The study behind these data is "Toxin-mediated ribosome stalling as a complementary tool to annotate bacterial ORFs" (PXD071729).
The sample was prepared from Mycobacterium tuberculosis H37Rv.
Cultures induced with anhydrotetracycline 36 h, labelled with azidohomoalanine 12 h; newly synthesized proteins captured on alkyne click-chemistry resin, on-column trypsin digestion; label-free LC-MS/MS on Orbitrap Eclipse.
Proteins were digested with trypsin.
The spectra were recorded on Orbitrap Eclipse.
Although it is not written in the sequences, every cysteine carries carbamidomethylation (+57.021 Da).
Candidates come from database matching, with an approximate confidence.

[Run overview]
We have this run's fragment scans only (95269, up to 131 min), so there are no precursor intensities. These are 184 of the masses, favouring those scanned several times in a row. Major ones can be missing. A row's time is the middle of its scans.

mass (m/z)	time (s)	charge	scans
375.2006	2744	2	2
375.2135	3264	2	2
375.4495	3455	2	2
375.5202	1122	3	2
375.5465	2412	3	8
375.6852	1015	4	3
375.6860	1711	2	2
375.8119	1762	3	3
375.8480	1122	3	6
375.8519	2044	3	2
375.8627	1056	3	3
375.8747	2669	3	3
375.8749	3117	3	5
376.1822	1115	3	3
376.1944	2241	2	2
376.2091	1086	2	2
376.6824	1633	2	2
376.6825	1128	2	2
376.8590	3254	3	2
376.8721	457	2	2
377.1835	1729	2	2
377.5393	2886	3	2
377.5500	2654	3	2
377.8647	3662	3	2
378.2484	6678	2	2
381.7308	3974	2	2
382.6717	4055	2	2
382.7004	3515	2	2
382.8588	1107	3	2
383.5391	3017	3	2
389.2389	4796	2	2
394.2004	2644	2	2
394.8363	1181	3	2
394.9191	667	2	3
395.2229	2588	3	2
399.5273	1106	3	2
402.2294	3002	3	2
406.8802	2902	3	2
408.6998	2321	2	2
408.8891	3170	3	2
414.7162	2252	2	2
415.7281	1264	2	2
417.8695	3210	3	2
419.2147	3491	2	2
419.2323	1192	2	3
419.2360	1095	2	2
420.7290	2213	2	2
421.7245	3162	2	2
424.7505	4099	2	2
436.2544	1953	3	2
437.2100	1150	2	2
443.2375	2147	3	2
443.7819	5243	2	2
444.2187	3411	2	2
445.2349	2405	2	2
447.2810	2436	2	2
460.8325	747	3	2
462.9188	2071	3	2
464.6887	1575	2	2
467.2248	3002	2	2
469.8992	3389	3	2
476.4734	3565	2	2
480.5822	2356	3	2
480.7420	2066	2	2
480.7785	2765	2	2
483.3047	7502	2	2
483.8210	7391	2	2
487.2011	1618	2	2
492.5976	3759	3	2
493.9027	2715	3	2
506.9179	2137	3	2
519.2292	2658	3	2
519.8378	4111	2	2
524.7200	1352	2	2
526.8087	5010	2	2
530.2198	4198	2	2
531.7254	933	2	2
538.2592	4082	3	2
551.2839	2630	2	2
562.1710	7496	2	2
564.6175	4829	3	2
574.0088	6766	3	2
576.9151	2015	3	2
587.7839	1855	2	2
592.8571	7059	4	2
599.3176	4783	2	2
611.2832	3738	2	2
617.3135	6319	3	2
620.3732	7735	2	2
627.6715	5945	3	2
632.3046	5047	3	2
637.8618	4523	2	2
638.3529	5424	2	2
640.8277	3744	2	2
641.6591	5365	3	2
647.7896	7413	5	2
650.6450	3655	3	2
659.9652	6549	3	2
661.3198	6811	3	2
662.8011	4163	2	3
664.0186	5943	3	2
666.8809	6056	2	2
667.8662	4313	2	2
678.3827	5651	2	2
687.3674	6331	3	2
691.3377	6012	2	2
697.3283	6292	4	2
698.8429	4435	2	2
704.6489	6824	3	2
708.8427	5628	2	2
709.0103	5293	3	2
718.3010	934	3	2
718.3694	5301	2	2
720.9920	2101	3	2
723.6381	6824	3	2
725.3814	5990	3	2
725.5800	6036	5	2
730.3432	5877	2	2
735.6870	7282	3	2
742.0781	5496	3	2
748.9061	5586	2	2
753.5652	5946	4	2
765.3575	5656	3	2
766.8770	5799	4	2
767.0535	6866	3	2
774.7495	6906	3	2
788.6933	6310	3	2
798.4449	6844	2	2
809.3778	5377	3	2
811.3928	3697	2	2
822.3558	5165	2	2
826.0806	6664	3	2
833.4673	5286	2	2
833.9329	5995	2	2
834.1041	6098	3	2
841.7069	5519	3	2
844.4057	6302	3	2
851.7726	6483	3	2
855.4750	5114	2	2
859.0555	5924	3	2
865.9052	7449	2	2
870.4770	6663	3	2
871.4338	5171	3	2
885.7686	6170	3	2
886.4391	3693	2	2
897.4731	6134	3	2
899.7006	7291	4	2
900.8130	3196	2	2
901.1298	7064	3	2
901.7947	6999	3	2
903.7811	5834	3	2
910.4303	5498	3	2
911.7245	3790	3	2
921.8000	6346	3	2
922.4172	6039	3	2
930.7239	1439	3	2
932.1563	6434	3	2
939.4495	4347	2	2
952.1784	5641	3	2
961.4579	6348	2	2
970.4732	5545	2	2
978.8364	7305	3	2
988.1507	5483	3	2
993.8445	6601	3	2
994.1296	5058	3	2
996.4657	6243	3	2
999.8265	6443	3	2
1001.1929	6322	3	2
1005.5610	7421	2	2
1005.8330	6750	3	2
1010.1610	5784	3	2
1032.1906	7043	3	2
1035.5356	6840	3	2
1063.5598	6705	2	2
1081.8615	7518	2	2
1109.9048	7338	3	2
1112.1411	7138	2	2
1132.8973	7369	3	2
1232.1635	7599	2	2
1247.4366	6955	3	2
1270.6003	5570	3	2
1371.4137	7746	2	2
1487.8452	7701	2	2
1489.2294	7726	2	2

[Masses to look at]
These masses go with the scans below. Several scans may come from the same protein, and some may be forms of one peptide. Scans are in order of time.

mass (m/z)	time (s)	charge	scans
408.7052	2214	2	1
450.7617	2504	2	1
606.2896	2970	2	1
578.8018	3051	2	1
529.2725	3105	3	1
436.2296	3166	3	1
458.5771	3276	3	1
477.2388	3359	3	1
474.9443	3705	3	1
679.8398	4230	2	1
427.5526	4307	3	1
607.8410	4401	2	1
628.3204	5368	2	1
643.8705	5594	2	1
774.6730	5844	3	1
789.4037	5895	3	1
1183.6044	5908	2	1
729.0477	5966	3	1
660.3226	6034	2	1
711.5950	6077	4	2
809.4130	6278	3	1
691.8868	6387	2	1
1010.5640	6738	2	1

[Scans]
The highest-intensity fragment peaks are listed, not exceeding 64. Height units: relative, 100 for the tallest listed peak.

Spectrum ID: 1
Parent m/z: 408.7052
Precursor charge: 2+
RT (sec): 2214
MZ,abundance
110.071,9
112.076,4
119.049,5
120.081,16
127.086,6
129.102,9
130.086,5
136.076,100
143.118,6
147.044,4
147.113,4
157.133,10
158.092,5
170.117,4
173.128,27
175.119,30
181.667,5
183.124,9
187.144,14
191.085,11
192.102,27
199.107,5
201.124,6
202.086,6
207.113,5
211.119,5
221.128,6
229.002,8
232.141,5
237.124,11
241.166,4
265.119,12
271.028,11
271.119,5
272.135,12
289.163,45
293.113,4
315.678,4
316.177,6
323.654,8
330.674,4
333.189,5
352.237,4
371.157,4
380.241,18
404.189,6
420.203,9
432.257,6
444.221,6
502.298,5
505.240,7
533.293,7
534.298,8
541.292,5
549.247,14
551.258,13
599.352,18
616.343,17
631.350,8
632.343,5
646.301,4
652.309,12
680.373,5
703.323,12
Peptide candidates:
1. LGPEMNR (confidence 0.99)
From: Valine--tRNA ligase (valS, P9WFS9)
Annotated peaks: 143.118 [a2], 158.092 [y1-NH3], 175.119 [y1], 272.135 [y2-NH3], 289.163 [y2], 323.654 [y5++], 420.203 [y3], 549.247 [y4], 646.301 [y5], 703.323 [y6]

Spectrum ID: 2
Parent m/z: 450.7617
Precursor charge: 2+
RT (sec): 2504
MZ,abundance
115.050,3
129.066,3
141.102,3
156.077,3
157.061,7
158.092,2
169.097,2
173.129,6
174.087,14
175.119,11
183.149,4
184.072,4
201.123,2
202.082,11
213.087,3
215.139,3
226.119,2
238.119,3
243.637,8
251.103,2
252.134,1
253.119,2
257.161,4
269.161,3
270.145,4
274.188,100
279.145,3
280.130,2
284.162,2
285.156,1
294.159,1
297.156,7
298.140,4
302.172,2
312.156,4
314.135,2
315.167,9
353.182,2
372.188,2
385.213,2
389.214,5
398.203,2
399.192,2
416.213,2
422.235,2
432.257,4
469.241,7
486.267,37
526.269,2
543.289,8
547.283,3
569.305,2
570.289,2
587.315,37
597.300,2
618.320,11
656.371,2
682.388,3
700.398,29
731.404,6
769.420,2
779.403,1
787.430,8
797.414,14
Peptide candidates:
1. LEVVADVR (confidence 0.35)
2. SIAGSPGLAK (confidence 0.10)
3. anything else (confidence 0.55)
More than one peptide fits the precursor and some of the fragments.
Annotated peaks, taking the likeliest candidate: 158.092 [y1-NH3], 175.119 [y1], 215.139 [a2], 257.161 [y2-NH3], 274.188 [y2], 372.188 [y3-NH3], 385.213 [y7-H2O++], 389.214 [y3], 769.420 [y7-H2O], 787.430 [y7]
Looks chimeric with: NSLTPDVR [z=2] - 202.082 [b2], 315.167 [b3], 416.213 [b4], 486.267 [y4], 587.315 [y5], 700.398 [y6]

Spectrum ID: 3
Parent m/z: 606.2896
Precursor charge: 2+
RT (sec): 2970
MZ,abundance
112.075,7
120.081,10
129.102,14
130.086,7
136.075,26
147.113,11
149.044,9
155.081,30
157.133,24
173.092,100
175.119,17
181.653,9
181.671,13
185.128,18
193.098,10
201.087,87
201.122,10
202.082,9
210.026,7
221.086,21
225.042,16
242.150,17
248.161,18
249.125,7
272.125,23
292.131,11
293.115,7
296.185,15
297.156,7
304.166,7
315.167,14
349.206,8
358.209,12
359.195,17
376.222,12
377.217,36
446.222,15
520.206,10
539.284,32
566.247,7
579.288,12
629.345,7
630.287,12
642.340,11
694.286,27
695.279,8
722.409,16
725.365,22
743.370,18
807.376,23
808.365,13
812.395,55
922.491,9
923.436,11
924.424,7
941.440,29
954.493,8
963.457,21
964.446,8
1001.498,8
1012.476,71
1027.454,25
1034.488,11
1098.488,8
Peptide candidates:
1. LAGYLEQM(ox)DR (confidence 0.99)
From: Putative cytochrome P450 136 (cyp136, P9WPM7)
Annotated peaks: 136.075 [Y immonium], 157.133 [a2], 175.119 [y1], 185.128 [b2], 242.150 [b3], 630.287 [y5-CH4SO], 694.286 [y5], 743.370 [y6-CH4SO], 807.376 [y6], 963.457 [y8-CH4SO], 1027.454 [y8], 1034.488 [y9-CH4SO], 1098.488 [y9]
Looks chimeric with: AEAESWYQTK [z=2] - 147.113 [y1], 201.087 [b2], 248.161 [y2], 272.125 [b3], 376.222 [y3], 539.284 [y4], 725.365 [y5], 812.395 [y6], 941.440 [y7], 1012.476 [y8]

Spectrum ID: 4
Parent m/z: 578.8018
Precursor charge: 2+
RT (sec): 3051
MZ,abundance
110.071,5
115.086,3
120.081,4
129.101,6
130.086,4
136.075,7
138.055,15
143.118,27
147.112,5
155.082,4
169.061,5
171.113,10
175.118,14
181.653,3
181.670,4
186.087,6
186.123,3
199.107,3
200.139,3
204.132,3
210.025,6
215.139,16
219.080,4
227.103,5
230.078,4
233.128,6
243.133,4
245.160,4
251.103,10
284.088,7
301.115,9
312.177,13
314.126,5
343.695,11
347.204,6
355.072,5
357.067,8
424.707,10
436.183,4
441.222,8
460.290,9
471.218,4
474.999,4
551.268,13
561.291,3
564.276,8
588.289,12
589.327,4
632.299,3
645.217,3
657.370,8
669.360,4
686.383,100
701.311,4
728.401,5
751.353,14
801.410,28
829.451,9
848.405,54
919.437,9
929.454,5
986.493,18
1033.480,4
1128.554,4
Peptide candidates:
1. GLGQDPELTAR (confidence 0.99)
From: Putative amidase AmiD (amiD, P9WQ93)
Annotated peaks: 143.118 [a2], 171.113 [b2], 175.118 [y1], 186.087 [int. GQ], 199.107 [int. PE-CO], 200.139 [a3], 215.139 [int. LT], 227.103 [int. PE], 243.133 [int. EL], 301.115 [int. GQD], 343.695 [y6++], 347.204 [y3], 460.290 [y4], 471.218 [b5], 589.327 [y5], 669.360 [y6-NH3], 686.383 [y6], 801.410 [y7], 929.454 [y8], 986.493 [y9]

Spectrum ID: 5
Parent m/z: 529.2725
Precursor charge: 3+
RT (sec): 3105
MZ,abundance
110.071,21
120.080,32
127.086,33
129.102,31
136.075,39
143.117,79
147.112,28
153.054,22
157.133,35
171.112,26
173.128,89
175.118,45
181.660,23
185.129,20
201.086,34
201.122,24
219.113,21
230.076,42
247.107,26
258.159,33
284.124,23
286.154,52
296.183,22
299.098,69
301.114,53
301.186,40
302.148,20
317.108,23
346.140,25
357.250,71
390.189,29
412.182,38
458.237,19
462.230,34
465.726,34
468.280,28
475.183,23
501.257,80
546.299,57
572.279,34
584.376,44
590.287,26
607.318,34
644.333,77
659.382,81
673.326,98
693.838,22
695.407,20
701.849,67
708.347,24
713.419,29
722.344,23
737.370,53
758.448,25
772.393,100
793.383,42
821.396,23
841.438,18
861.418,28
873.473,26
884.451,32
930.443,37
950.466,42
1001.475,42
Peptide candidates:
1. AVETAIAHADTYPAR (confidence 0.99)
From: Putative amidase AmiD (amiD, P9WQ93)
Annotated peaks: 110.071 [H immonium], 136.075 [Y immonium], 143.117 [a2], 171.112 [b2], 175.118 [y1], 465.726 [y8++], 590.287 [y5-NH3], 607.318 [y5], 708.347 [y13++], 722.344 [y6], 793.383 [y7], 930.443 [y8], 1001.475 [y9]
Looks chimeric with: ANDVIAAATGR [z=2] - 301.114 [b3], 546.299 [y6], 659.382 [y7], 758.448 [y8], 873.473 [y9], 884.451 [b10]

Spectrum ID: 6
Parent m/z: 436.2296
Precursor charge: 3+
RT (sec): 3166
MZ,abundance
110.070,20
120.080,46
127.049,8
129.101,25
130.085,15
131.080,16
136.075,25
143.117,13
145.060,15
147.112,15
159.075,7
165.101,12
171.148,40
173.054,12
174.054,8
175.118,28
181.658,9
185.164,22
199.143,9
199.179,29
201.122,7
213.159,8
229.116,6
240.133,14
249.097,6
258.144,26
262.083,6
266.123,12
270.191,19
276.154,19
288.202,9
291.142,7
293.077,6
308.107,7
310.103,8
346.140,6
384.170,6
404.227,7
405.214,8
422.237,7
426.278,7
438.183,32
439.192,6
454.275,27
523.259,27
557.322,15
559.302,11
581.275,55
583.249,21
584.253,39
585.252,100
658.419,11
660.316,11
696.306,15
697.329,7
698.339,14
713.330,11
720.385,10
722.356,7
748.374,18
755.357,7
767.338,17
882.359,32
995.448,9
Peptide candidates:
1. VVLIDADGPHDR (confidence 0.98)
From: Probable fatty-acid-CoA ligase FadD7 (Fatty-acid-CoA synthetase) (Fatty-acid-CoA synthase) (fadD7, O07169)
Annotated peaks: 110.070 [H immonium], 171.148 [a2], 175.118 [y1], 199.143 [b2], 291.142 [y5++], 384.170 [y7++], 581.275 [y5], 696.306 [y6], 767.338 [y7], 882.359 [y8], 995.448 [y9]
Looks chimeric with: RLPSMYHQFK [z=3] - 147.112 [y1], 270.191 [b2], 422.237 [y3], 454.275 [b4], 722.356 [y5], 748.374 [b6]

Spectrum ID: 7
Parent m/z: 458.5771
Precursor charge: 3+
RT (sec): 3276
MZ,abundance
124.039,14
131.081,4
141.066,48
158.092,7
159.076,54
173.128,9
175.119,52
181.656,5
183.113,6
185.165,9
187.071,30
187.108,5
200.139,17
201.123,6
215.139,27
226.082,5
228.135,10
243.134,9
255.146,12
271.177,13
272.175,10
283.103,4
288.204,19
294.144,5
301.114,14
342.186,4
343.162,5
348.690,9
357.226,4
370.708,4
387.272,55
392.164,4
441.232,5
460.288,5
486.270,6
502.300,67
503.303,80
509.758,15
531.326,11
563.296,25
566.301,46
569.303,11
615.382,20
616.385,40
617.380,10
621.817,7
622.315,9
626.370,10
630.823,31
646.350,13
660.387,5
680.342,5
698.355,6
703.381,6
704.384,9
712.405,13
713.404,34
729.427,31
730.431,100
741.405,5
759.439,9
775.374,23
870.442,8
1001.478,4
Peptide candidates:
1. LELSRPDYQPR (confidence 0.99)
From: Putative cytochrome P450 136 (cyp136, P9WPM7)
Annotated peaks: 158.092 [y1-NH3], 175.119 [y1], 215.139 [a2], 243.134 [b2], 255.146 [y2-NH3], 272.175 [y2], 357.226 [int. LSR], 486.270 [int. ELSR], 509.758 [y8++], 563.296 [y4], 566.301 [y9++], 621.817 [y10-H2O++], 622.315 [y10-NH3++], 630.823 [y10++], 775.374 [y6], 1001.478 [y8-NH3]
Looks chimeric with: GENLDVIR [z=2] - 187.071 [b2], 288.204 [y2], 301.114 [b3], 387.272 [y3], 502.300 [y4], 615.382 [y5], 729.427 [y6]

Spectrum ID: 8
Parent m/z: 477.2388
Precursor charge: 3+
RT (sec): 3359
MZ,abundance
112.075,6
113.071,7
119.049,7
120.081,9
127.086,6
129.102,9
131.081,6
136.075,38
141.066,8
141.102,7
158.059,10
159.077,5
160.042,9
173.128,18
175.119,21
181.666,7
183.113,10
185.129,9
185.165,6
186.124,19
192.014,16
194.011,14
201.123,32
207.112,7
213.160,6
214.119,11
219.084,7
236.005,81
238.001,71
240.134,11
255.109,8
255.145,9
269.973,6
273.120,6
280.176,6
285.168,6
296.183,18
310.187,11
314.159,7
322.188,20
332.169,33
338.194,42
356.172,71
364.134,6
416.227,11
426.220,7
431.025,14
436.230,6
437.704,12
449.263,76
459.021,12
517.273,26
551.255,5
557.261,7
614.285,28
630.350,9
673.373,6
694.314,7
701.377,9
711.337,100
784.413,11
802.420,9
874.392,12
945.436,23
Peptide candidates:
1. GTNVIAYPGMNHR (confidence 0.99)
From: Putative cytochrome P450 136 (cyp136, P9WPM7)
Annotated peaks: 131.081 [a2], 136.075 [Y immonium], 141.066 [b2-H2O], 159.077 [b2], 175.119 [y1], 255.109 [b3-H2O], 273.120 [b3], 356.172 [y6++], 426.220 [y3], 437.704 [y7++], 557.261 [y4], 614.285 [y5], 694.314 [y6-NH3], 711.337 [y6], 874.392 [y7], 945.436 [y8]
Looks chimeric with: RQPFTATITGSPR [z=3] - 285.168 [b2], 416.227 [y4], 517.273 [y5], 701.377 [b6], 802.420 [b7]

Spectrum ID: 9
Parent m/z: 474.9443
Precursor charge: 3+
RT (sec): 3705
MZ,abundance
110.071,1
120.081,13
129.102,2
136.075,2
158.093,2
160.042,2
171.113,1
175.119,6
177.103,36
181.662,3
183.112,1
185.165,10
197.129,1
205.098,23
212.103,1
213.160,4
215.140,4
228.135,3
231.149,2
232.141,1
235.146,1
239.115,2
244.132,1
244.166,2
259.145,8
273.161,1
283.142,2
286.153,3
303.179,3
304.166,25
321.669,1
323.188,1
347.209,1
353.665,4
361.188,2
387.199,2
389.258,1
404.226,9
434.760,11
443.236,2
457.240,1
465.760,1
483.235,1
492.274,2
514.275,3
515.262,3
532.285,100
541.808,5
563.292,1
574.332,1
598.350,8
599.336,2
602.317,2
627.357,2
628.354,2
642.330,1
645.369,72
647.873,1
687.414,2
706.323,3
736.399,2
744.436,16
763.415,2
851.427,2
Peptide candidates:
1. GAVLVDIRPQAQR (confidence 0.90)
From: Rhodanese domain-containing protein (Rv1066, O53414)
Annotated peaks: 158.093 [y1-NH3], 175.119 [y1], 228.135 [b3], 286.153 [y2-NH3], 303.179 [y2], 434.760 [y7++], 492.274 [y8++], 541.808 [y9++], 598.350 [y10++]
Looks chimeric with: GFVLGATAGR [z=2] - 205.098 [b2], 232.141 [y2], 304.166 [b3], 404.226 [y4], 532.285 [y6], 645.369 [y7], 744.436 [y8]

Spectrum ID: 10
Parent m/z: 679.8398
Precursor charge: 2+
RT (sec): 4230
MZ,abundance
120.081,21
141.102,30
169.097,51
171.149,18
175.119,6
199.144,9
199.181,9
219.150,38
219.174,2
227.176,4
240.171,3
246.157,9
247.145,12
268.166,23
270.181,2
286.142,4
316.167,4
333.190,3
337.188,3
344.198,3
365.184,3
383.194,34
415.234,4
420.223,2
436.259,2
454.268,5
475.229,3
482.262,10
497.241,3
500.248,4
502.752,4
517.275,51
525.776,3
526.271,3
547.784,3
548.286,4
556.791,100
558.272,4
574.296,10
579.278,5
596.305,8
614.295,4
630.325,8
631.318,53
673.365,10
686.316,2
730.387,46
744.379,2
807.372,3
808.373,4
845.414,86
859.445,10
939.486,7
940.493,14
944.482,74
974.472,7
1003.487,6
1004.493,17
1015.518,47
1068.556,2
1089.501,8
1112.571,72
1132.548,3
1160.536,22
Peptide candidates:
1. VVADDWVVNDAR (confidence 0.90)
From: Putative cytochrome P450 136 (cyp136, P9WPM7)
Annotated peaks: 171.149 [a2], 175.119 [y1], 199.144 [b2], 246.157 [y2], 270.181 [b3], 337.188 [y6++], 475.229 [y4], 574.296 [y5], 673.365 [y6], 686.316 [b6], 859.445 [y7], 974.472 [y8], 1089.501 [y9], 1160.536 [y10]
Looks chimeric with: VFPAVDVNPSGTR [z=2] - 247.145 [b2], 333.190 [y3], 344.198 [b3], 415.234 [b4], 420.223 [y4], 517.275 [y5], 631.318 [y6], 730.387 [y7], 845.414 [y8], 944.482 [y9], 1015.518 [y10], 1112.571 [y11]

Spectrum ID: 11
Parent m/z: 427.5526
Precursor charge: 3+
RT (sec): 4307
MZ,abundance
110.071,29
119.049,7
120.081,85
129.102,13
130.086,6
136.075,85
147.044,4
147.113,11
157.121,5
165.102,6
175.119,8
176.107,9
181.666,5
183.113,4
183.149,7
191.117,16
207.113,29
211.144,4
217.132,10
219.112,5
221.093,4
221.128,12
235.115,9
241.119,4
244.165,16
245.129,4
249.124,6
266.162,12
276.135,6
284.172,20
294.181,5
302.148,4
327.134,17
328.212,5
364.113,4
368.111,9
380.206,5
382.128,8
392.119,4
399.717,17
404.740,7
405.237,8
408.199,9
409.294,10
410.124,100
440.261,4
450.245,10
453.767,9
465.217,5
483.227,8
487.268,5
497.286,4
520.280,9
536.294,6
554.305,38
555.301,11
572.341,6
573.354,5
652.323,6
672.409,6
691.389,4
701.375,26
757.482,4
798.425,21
Peptide candidates:
1. YAFTPFGGGVHK (confidence 0.99)
From: Putative cytochrome P450 136 (cyp136, P9WPM7)
Annotated peaks: 110.071 [H immonium], 120.081 [F immonium], 129.102 [y1-H2O], 130.086 [y1-NH3], 136.075 [Y immonium], 147.113 [y1], 191.117 [int. AF-CO], 207.113 [a2], 217.132 [int. PF-CO], 219.112 [int. AF], 221.128 [int. FT-CO], 245.129 [int. PF], 249.124 [int. FT], 266.162 [y2-H2O], 284.172 [y2], 302.148 [int. PFG], 399.717 [y8++], 440.261 [y4], 450.245 [y9++], 465.217 [b4-H2O], 483.227 [b4], 497.286 [y5], 554.305 [y6], 701.375 [y7], 798.425 [y8]

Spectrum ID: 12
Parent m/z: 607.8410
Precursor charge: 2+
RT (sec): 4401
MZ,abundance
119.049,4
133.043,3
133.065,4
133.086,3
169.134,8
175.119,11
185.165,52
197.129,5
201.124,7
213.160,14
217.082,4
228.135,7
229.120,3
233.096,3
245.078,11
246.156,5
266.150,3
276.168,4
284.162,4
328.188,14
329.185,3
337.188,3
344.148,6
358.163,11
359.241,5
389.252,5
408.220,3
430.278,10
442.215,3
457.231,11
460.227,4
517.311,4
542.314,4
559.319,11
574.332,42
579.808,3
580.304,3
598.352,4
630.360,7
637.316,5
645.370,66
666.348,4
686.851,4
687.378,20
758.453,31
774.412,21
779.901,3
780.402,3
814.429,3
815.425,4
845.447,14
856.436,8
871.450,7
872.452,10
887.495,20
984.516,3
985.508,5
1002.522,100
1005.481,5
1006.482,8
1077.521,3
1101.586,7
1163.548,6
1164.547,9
Peptide candidates:
1. LVDELAGQLTR (confidence 0.99)
From: Probable fatty-acid-CoA ligase FadD7 (Fatty-acid-CoA synthetase) (Fatty-acid-CoA synthase) (fadD7, O07169)
Annotated peaks: 175.119 [y1], 185.165 [a2], 213.160 [b2], 217.082 [int. DE-CO], 245.078 [int. DE], 276.168 [y2], 328.188 [b3], 344.148 [int. VDE], 358.163 [int. DEL], 389.252 [y3], 457.231 [b4], 517.311 [y4], 574.332 [y5], 645.370 [y6], 758.453 [y7], 887.495 [y8], 984.516 [y9-H2O], 1002.522 [y9], 1101.586 [y10]
Looks chimeric with: AGVMTPVSACASGAEAIAR [z=3] - 228.135 [b3], 246.156 [y2], 359.241 [y3], 430.278 [y4], 460.227 [b5], 559.319 [y5], 630.360 [y6], 687.378 [y7], 774.412 [y8], 845.447 [y9], 1005.481 [y10], 1163.548 [y12]

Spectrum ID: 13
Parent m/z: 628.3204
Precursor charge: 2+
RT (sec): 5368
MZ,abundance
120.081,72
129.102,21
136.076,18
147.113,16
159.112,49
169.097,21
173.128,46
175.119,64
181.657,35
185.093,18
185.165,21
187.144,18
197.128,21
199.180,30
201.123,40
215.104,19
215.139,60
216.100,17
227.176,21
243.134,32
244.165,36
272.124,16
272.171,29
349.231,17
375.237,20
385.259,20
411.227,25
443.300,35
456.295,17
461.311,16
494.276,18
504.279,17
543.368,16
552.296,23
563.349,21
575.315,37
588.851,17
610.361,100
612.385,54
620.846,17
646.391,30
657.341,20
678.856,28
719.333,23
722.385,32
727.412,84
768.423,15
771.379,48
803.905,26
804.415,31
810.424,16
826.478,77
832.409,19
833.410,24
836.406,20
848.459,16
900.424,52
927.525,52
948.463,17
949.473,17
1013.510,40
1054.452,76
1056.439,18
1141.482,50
Peptide candidates:
1. ELLENYFTAR (confidence 0.99)
From: Putative cytochrome P450 136 (cyp136, P9WPM7)
Annotated peaks: 120.081 [F immonium], 136.076 [Y immonium], 175.119 [y1], 215.139 [a2], 243.134 [b2], 494.276 [y4], 657.341 [y5], 771.379 [y6], 900.424 [y7], 1013.510 [y8]

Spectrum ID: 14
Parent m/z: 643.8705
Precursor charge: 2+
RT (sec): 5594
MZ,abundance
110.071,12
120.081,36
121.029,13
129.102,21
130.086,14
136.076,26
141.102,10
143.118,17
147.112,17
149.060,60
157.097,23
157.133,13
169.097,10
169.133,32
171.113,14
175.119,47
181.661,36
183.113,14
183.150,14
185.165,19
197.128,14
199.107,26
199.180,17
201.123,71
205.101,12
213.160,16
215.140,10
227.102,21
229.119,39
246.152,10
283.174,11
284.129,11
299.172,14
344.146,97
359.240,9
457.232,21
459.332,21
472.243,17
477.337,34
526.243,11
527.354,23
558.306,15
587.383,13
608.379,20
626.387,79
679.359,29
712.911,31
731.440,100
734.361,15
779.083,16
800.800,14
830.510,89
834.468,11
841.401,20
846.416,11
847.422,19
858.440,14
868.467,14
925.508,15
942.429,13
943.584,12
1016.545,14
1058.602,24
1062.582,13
Peptide candidates:
1. DLDIVSGTVVLR (confidence 0.99)
From: Conserved protein (Rv2042c, O53486)
Annotated peaks: 175.119 [y1], 201.123 [a2], 229.119 [b2], 344.146 [b3], 457.232 [b4], 587.383 [y5], 731.440 [y7], 830.510 [y8], 943.584 [y9]

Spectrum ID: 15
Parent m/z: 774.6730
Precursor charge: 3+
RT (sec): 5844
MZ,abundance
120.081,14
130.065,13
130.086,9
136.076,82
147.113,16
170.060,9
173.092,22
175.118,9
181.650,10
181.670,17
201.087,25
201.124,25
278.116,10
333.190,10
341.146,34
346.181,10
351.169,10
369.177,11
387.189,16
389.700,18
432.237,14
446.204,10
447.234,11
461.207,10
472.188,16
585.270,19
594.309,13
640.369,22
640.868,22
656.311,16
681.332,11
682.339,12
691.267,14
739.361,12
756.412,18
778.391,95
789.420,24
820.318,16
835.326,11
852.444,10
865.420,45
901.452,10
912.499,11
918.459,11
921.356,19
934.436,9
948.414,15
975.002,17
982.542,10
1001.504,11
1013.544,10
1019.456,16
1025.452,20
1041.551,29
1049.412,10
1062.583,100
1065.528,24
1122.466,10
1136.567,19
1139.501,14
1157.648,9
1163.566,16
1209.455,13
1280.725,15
Peptide candidates:
1. EASGNDLLTVLCQTEDDDGNR (confidence 0.90)
From: Putative cytochrome P450 136 (cyp136, P9WPM7)
Annotated peaks: 173.092 [a2], 175.118 [y1], 201.087 [b2], 346.181 [y3], 461.207 [y4], 691.267 [y6], 820.318 [y7], 921.356 [y8], 1049.412 [y9], 1209.455 [y10]
Looks chimeric with: AEYPDQMLAYNCSPSFNWK [z=3] - 147.113 [y1], 447.234 [y3], 594.309 [y4], 681.332 [y5], 778.391 [y6], 835.326 [b7], 865.420 [y7], 948.414 [b8], 1019.456 [b9], 1025.452 [y8], 1139.501 [y9]

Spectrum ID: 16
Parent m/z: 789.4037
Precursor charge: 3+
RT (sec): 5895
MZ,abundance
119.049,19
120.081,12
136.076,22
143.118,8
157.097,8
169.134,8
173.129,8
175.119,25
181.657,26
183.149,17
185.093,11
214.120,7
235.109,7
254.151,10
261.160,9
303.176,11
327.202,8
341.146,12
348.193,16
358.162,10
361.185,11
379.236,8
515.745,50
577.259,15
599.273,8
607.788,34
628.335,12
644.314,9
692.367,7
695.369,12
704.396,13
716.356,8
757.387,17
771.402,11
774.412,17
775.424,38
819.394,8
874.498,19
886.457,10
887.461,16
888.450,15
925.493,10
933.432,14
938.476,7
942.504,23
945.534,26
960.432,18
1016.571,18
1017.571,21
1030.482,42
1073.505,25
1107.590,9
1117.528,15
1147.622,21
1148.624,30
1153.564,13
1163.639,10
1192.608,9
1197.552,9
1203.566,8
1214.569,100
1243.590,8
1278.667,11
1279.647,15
Peptide candidates:
1. YALLNGAAPAPLPSPNELTDADR (confidence 0.99)
From: Valine--tRNA ligase (valS, P9WFS9)
Annotated peaks: 136.076 [Y immonium], 157.097 [int. PS-CO], 175.119 [y1], 185.093 [int. PS], 235.109 [b2], 341.146 [int. PNE], 348.193 [b3], 361.185 [y3], 379.236 [int. PAPL], 515.745 [y9++], 577.259 [y5], 599.273 [y11-NH3++], 607.788 [y11++], 757.387 [b8-NH3], 774.412 [b8], 819.394 [y7], 925.493 [b10-NH3], 933.432 [y8], 942.504 [b10], 1030.482 [y9], 1117.528 [y10], 1197.552 [y11-NH3], 1214.569 [y11]
Looks chimeric with: VAQDFAAVATDLVTR [z=2] - 704.396 [y6], 874.498 [y8], 945.534 [y9], 1016.571 [y10], 1163.639 [y11], 1278.667 [y12]

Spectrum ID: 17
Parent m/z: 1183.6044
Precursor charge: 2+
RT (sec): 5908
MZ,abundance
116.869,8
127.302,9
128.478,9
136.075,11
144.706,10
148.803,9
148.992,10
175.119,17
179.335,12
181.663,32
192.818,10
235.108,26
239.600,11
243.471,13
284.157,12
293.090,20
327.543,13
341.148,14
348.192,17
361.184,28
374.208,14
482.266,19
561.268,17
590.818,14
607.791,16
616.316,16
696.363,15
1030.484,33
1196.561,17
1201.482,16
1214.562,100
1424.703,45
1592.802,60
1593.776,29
The same neutral mass as scan 16, in a different charge state and at about the same time. Recurring here: scan 16's b2, b3, y1, y3, y9, y11 and y11++.
Peptide candidates:
1. YALLNGAAPAPLPSPNELTDADR (confidence 0.90)
From: Valine--tRNA ligase (valS, P9WFS9)
Annotated peaks: 136.075 [Y immonium], 175.119 [y1], 235.108 [b2], 341.148 [int. PNE], 348.192 [b3], 361.184 [y3], 607.791 [y11++], 1030.484 [y9], 1196.561 [y11-H2O], 1214.562 [y11], 1424.703 [y13], 1592.802 [y15]

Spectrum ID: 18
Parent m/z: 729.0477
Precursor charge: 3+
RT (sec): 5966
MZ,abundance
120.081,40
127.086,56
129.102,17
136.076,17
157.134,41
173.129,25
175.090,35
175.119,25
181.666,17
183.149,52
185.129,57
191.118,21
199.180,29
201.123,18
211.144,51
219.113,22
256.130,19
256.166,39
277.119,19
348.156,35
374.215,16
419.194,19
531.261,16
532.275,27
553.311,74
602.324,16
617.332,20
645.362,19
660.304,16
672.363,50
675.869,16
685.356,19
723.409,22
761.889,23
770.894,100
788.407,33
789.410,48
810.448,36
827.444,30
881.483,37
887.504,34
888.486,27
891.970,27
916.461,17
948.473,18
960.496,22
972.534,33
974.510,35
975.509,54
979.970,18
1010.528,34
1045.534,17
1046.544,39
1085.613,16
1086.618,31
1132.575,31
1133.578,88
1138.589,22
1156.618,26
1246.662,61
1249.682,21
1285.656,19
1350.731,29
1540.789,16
Peptide candidates:
1. LAAFEIPASFQEASGLPHTAK (confidence 0.99)
From: Probable fatty-acid-CoA ligase FadD7 (Fatty-acid-CoA synthetase) (Fatty-acid-CoA synthase) (fadD7, O07169)
Annotated peaks: 120.081 [F immonium], 129.102 [y1-H2O], 157.134 [a2], 185.129 [b2], 201.123 [y2-NH3], 256.130 [int. PAS], 256.166 [b3], 348.156 [int. AFE], 419.194 [int. AAFE], 531.261 [int. PASFQ], 532.275 [b5], 553.311 [y5], 645.362 [b6], 660.304 [int. PASFQE], 723.409 [y7], 761.889 [y15-H2O++], 770.894 [y15++], 810.448 [y8], 827.444 [y16++], 881.483 [y9], 1010.528 [y10], 1138.589 [y11], 1285.656 [y12], 1540.789 [y15]
Looks chimeric with: LPLSASVWDIAQR [z=2] - 175.119 [y1], 211.144 [b2], 374.215 [y3], 602.324 [y5], 788.407 [y6], 974.510 [y8], 1132.575 [y10]

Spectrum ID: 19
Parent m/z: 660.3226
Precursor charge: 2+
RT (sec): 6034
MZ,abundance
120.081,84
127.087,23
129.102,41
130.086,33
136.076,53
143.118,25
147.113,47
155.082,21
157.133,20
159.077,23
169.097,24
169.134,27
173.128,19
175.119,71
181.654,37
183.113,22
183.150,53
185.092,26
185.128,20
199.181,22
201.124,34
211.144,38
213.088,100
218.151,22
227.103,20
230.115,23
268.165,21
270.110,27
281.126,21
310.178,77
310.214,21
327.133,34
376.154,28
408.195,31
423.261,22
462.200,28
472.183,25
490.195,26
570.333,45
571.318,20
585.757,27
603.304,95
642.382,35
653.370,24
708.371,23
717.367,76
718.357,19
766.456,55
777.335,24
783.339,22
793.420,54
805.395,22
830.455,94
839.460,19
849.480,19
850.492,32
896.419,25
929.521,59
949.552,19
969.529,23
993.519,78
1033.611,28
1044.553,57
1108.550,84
Peptide candidates:
1. GGPDYLM(ox)FLYK (confidence 0.99)
From: Putative cytochrome P450 136 (cyp136, P9WPM7)
Annotated peaks: 120.081 [F immonium], 129.102 [y1-H2O], 130.086 [y1-NH3], 136.076 [Y immonium], 147.113 [y1], 270.110 [int. GPD], 310.178 [y2], 327.133 [b4], 376.154 [int. PDY], 423.261 [y3], 462.200 [a5], 472.183 [b5-H2O], 490.195 [b5], 570.333 [y4], 603.304 [y9++], 653.370 [y5-CH4SO], 717.367 [y5], 766.456 [y6-CH4SO], 783.339 [int. PDYLM(ox)F], 830.455 [y6], 929.521 [y7-CH4SO], 993.519 [y7], 1044.553 [y8-CH4SO], 1108.550 [y8]

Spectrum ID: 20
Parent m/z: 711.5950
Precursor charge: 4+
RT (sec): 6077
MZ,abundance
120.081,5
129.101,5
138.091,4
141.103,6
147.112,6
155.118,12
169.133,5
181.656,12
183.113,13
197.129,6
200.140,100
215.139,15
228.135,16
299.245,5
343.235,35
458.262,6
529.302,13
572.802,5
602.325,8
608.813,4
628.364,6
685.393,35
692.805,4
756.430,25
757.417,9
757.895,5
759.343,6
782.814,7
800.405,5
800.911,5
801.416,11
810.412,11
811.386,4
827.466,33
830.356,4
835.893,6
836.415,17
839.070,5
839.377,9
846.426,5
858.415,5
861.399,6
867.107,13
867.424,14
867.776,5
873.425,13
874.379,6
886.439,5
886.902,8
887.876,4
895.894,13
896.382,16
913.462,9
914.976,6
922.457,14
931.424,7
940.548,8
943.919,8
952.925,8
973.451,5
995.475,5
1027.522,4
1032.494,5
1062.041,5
Peptide candidates: no reliable match

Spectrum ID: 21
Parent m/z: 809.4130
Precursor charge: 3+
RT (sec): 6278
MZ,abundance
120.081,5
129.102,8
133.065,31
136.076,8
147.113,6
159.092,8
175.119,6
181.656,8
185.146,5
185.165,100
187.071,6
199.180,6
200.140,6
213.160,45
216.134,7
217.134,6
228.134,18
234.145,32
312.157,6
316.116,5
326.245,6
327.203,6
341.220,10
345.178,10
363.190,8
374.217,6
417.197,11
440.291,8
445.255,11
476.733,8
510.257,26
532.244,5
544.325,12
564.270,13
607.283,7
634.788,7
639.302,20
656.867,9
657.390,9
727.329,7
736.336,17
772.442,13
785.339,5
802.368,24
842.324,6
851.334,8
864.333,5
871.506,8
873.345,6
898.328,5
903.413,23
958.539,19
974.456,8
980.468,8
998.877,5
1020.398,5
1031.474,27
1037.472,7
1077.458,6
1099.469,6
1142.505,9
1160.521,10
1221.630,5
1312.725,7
Peptide candidates:
1. ESLVSADWPEPSGISVDLVAAQR (confidence 0.90)
From: Valine--tRNA ligase (valS, P9WFS9)
Annotated peaks: 159.092 [W immonium], 175.119 [y1], 312.157 [b3-H2O], 374.217 [y3], 445.255 [y4], 544.325 [y5], 656.867 [y13++], 772.442 [y7], 871.506 [y8], 958.539 [y9], 1312.725 [y13]

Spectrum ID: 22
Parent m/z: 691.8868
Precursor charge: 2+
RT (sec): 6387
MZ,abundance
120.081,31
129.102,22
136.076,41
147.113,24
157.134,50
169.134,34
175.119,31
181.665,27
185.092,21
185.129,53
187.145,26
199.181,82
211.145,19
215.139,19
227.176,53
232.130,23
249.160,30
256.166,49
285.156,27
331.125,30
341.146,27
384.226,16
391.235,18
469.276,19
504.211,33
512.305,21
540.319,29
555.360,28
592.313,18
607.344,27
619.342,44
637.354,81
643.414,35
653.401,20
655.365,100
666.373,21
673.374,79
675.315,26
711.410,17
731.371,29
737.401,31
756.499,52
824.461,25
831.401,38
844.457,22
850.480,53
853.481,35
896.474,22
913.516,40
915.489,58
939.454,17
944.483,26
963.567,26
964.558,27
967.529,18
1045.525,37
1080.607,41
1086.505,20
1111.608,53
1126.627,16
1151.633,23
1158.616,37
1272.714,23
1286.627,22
Peptide candidates:
1. ALAAGGVLAELGGAVGG (confidence 0.99)
From: Rhodanese domain-containing protein (Rv1066, O53414)
Annotated peaks: 157.134 [a2], 185.129 [b2], 232.130 [y3], 256.166 [b3], 285.156 [y4-H2O], 384.226 [b5], 540.319 [b7], 653.401 [b8], 853.481 [b10], 1080.607 [b13], 1151.633 [b14]
Looks chimeric with: LLAPNEYIITLGVHDFEK [z=3] - 147.113 [y1], 227.176 [b2], 675.315 [y5], 831.401 [y7], 944.483 [y8], 1158.616 [y10]

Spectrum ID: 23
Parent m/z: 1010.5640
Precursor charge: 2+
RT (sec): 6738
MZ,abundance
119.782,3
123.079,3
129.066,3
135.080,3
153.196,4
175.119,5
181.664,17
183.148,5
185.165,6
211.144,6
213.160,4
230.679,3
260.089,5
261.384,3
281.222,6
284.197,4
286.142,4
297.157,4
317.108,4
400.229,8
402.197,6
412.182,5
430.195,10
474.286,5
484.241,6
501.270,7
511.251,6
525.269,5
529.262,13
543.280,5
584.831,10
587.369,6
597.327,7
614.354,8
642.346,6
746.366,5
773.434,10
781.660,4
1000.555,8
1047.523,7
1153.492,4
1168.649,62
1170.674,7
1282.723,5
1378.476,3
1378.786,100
Peptide candidates:
1. IVGSDGLPLPAGAVGEIWLR (confidence 0.90)
From: Probable fatty-acid-CoA ligase FadD7 (Fatty-acid-CoA synthetase) (Fatty-acid-CoA synthase) (fadD7, O07169)
Annotated peaks: 129.066 [int. AG], 175.119 [y1], 183.148 [int. LP-CO], 185.165 [a2], 211.144 [int. LP], 213.160 [b2], 260.089 [int. GSD], 286.142 [int. DGL], 297.157 [int. PAGA], 317.108 [int. GSDG], 474.286 [y3], 501.270 [a6], 511.251 [b6-H2O], 529.262 [b6], 584.831 [y11++], 587.369 [y4], 614.354 [a7], 642.346 [b7], 773.434 [y6], 1000.555 [y9], 1168.649 [y11], 1378.786 [y13]

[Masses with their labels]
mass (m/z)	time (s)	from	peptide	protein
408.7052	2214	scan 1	LGPEMNR	valS
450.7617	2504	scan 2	LEVVADVR (only a guess)	-
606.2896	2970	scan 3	LAGYLEQM(ox)DR	cyp136
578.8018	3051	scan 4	GLGQDPELTAR	amiD
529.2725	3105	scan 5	AVETAIAHADTYPAR	amiD
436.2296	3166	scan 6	VVLIDADGPHDR	fadD7
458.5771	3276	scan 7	LELSRPDYQPR	cyp136
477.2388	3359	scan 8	GTNVIAYPGMNHR	cyp136
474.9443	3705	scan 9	GAVLVDIRPQAQR	Rhodanese domain-containing protein (O53414)
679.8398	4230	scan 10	VVADDWVVNDAR	cyp136
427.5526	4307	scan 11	YAFTPFGGGVHK	cyp136
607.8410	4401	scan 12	LVDELAGQLTR	fadD7
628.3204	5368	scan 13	ELLENYFTAR	cyp136
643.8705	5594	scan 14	DLDIVSGTVVLR	Conserved protein (O53486)
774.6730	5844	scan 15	EASGNDLLTVLCQTEDDDGNR	cyp136
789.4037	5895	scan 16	YALLNGAAPAPLPSPNELTDADR	valS
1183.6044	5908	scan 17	YALLNGAAPAPLPSPNELTDADR	valS
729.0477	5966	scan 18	LAAFEIPASFQEASGLPHTAK	fadD7
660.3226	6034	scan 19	GGPDYLM(ox)FLYK	cyp136
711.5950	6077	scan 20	unlabelled	-
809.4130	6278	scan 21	ESLVSADWPEPSGISVDLVAAQR	valS
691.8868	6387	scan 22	ALAAGGVLAELGGAVGG	Rhodanese domain-containing protein (O53414)
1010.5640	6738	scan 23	IVGSDGLPLPAGAVGEIWLR	fadD7

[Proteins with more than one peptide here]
- Scans 1, 16, 17 and 21: 3 peptides of Valine--tRNA ligase (valS, P9WFS9). These scans cover residues 600-622, 712-734 and 802-808 of its 886 residues.
- Scans 3, 7, 8, 10, 11, 13, 15 and 19: 8 peptides of Putative cytochrome P450 136 (cyp136, P9WPM7). These scans cover residues 75-85, 161-170, 175-186, 252-261, 267-287, 387-399, 427-438 and 462-472 of its 492 residues.
- Scans 4 and 5: 2 peptides of Putative amidase AmiD (amiD, P9WQ93). These scans cover residues 324-338 and 402-412 of its 475 residues.
- Scans 6, 12, 18 and 23: 4 peptides of Probable fatty-acid-CoA ligase FadD7 (Fatty-acid-CoA synthetase) (Fatty-acid-CoA synthase) (fadD7, O07169). These scans cover residues 43-53, 109-120, 358-377 and 489-509 of its 525 residues.
- Scans 9 and 22: 2 peptides of Rhodanese domain-containing protein (Rv1066, O53414). These scans cover residues 30-42 and 115-131 of its 131 residues.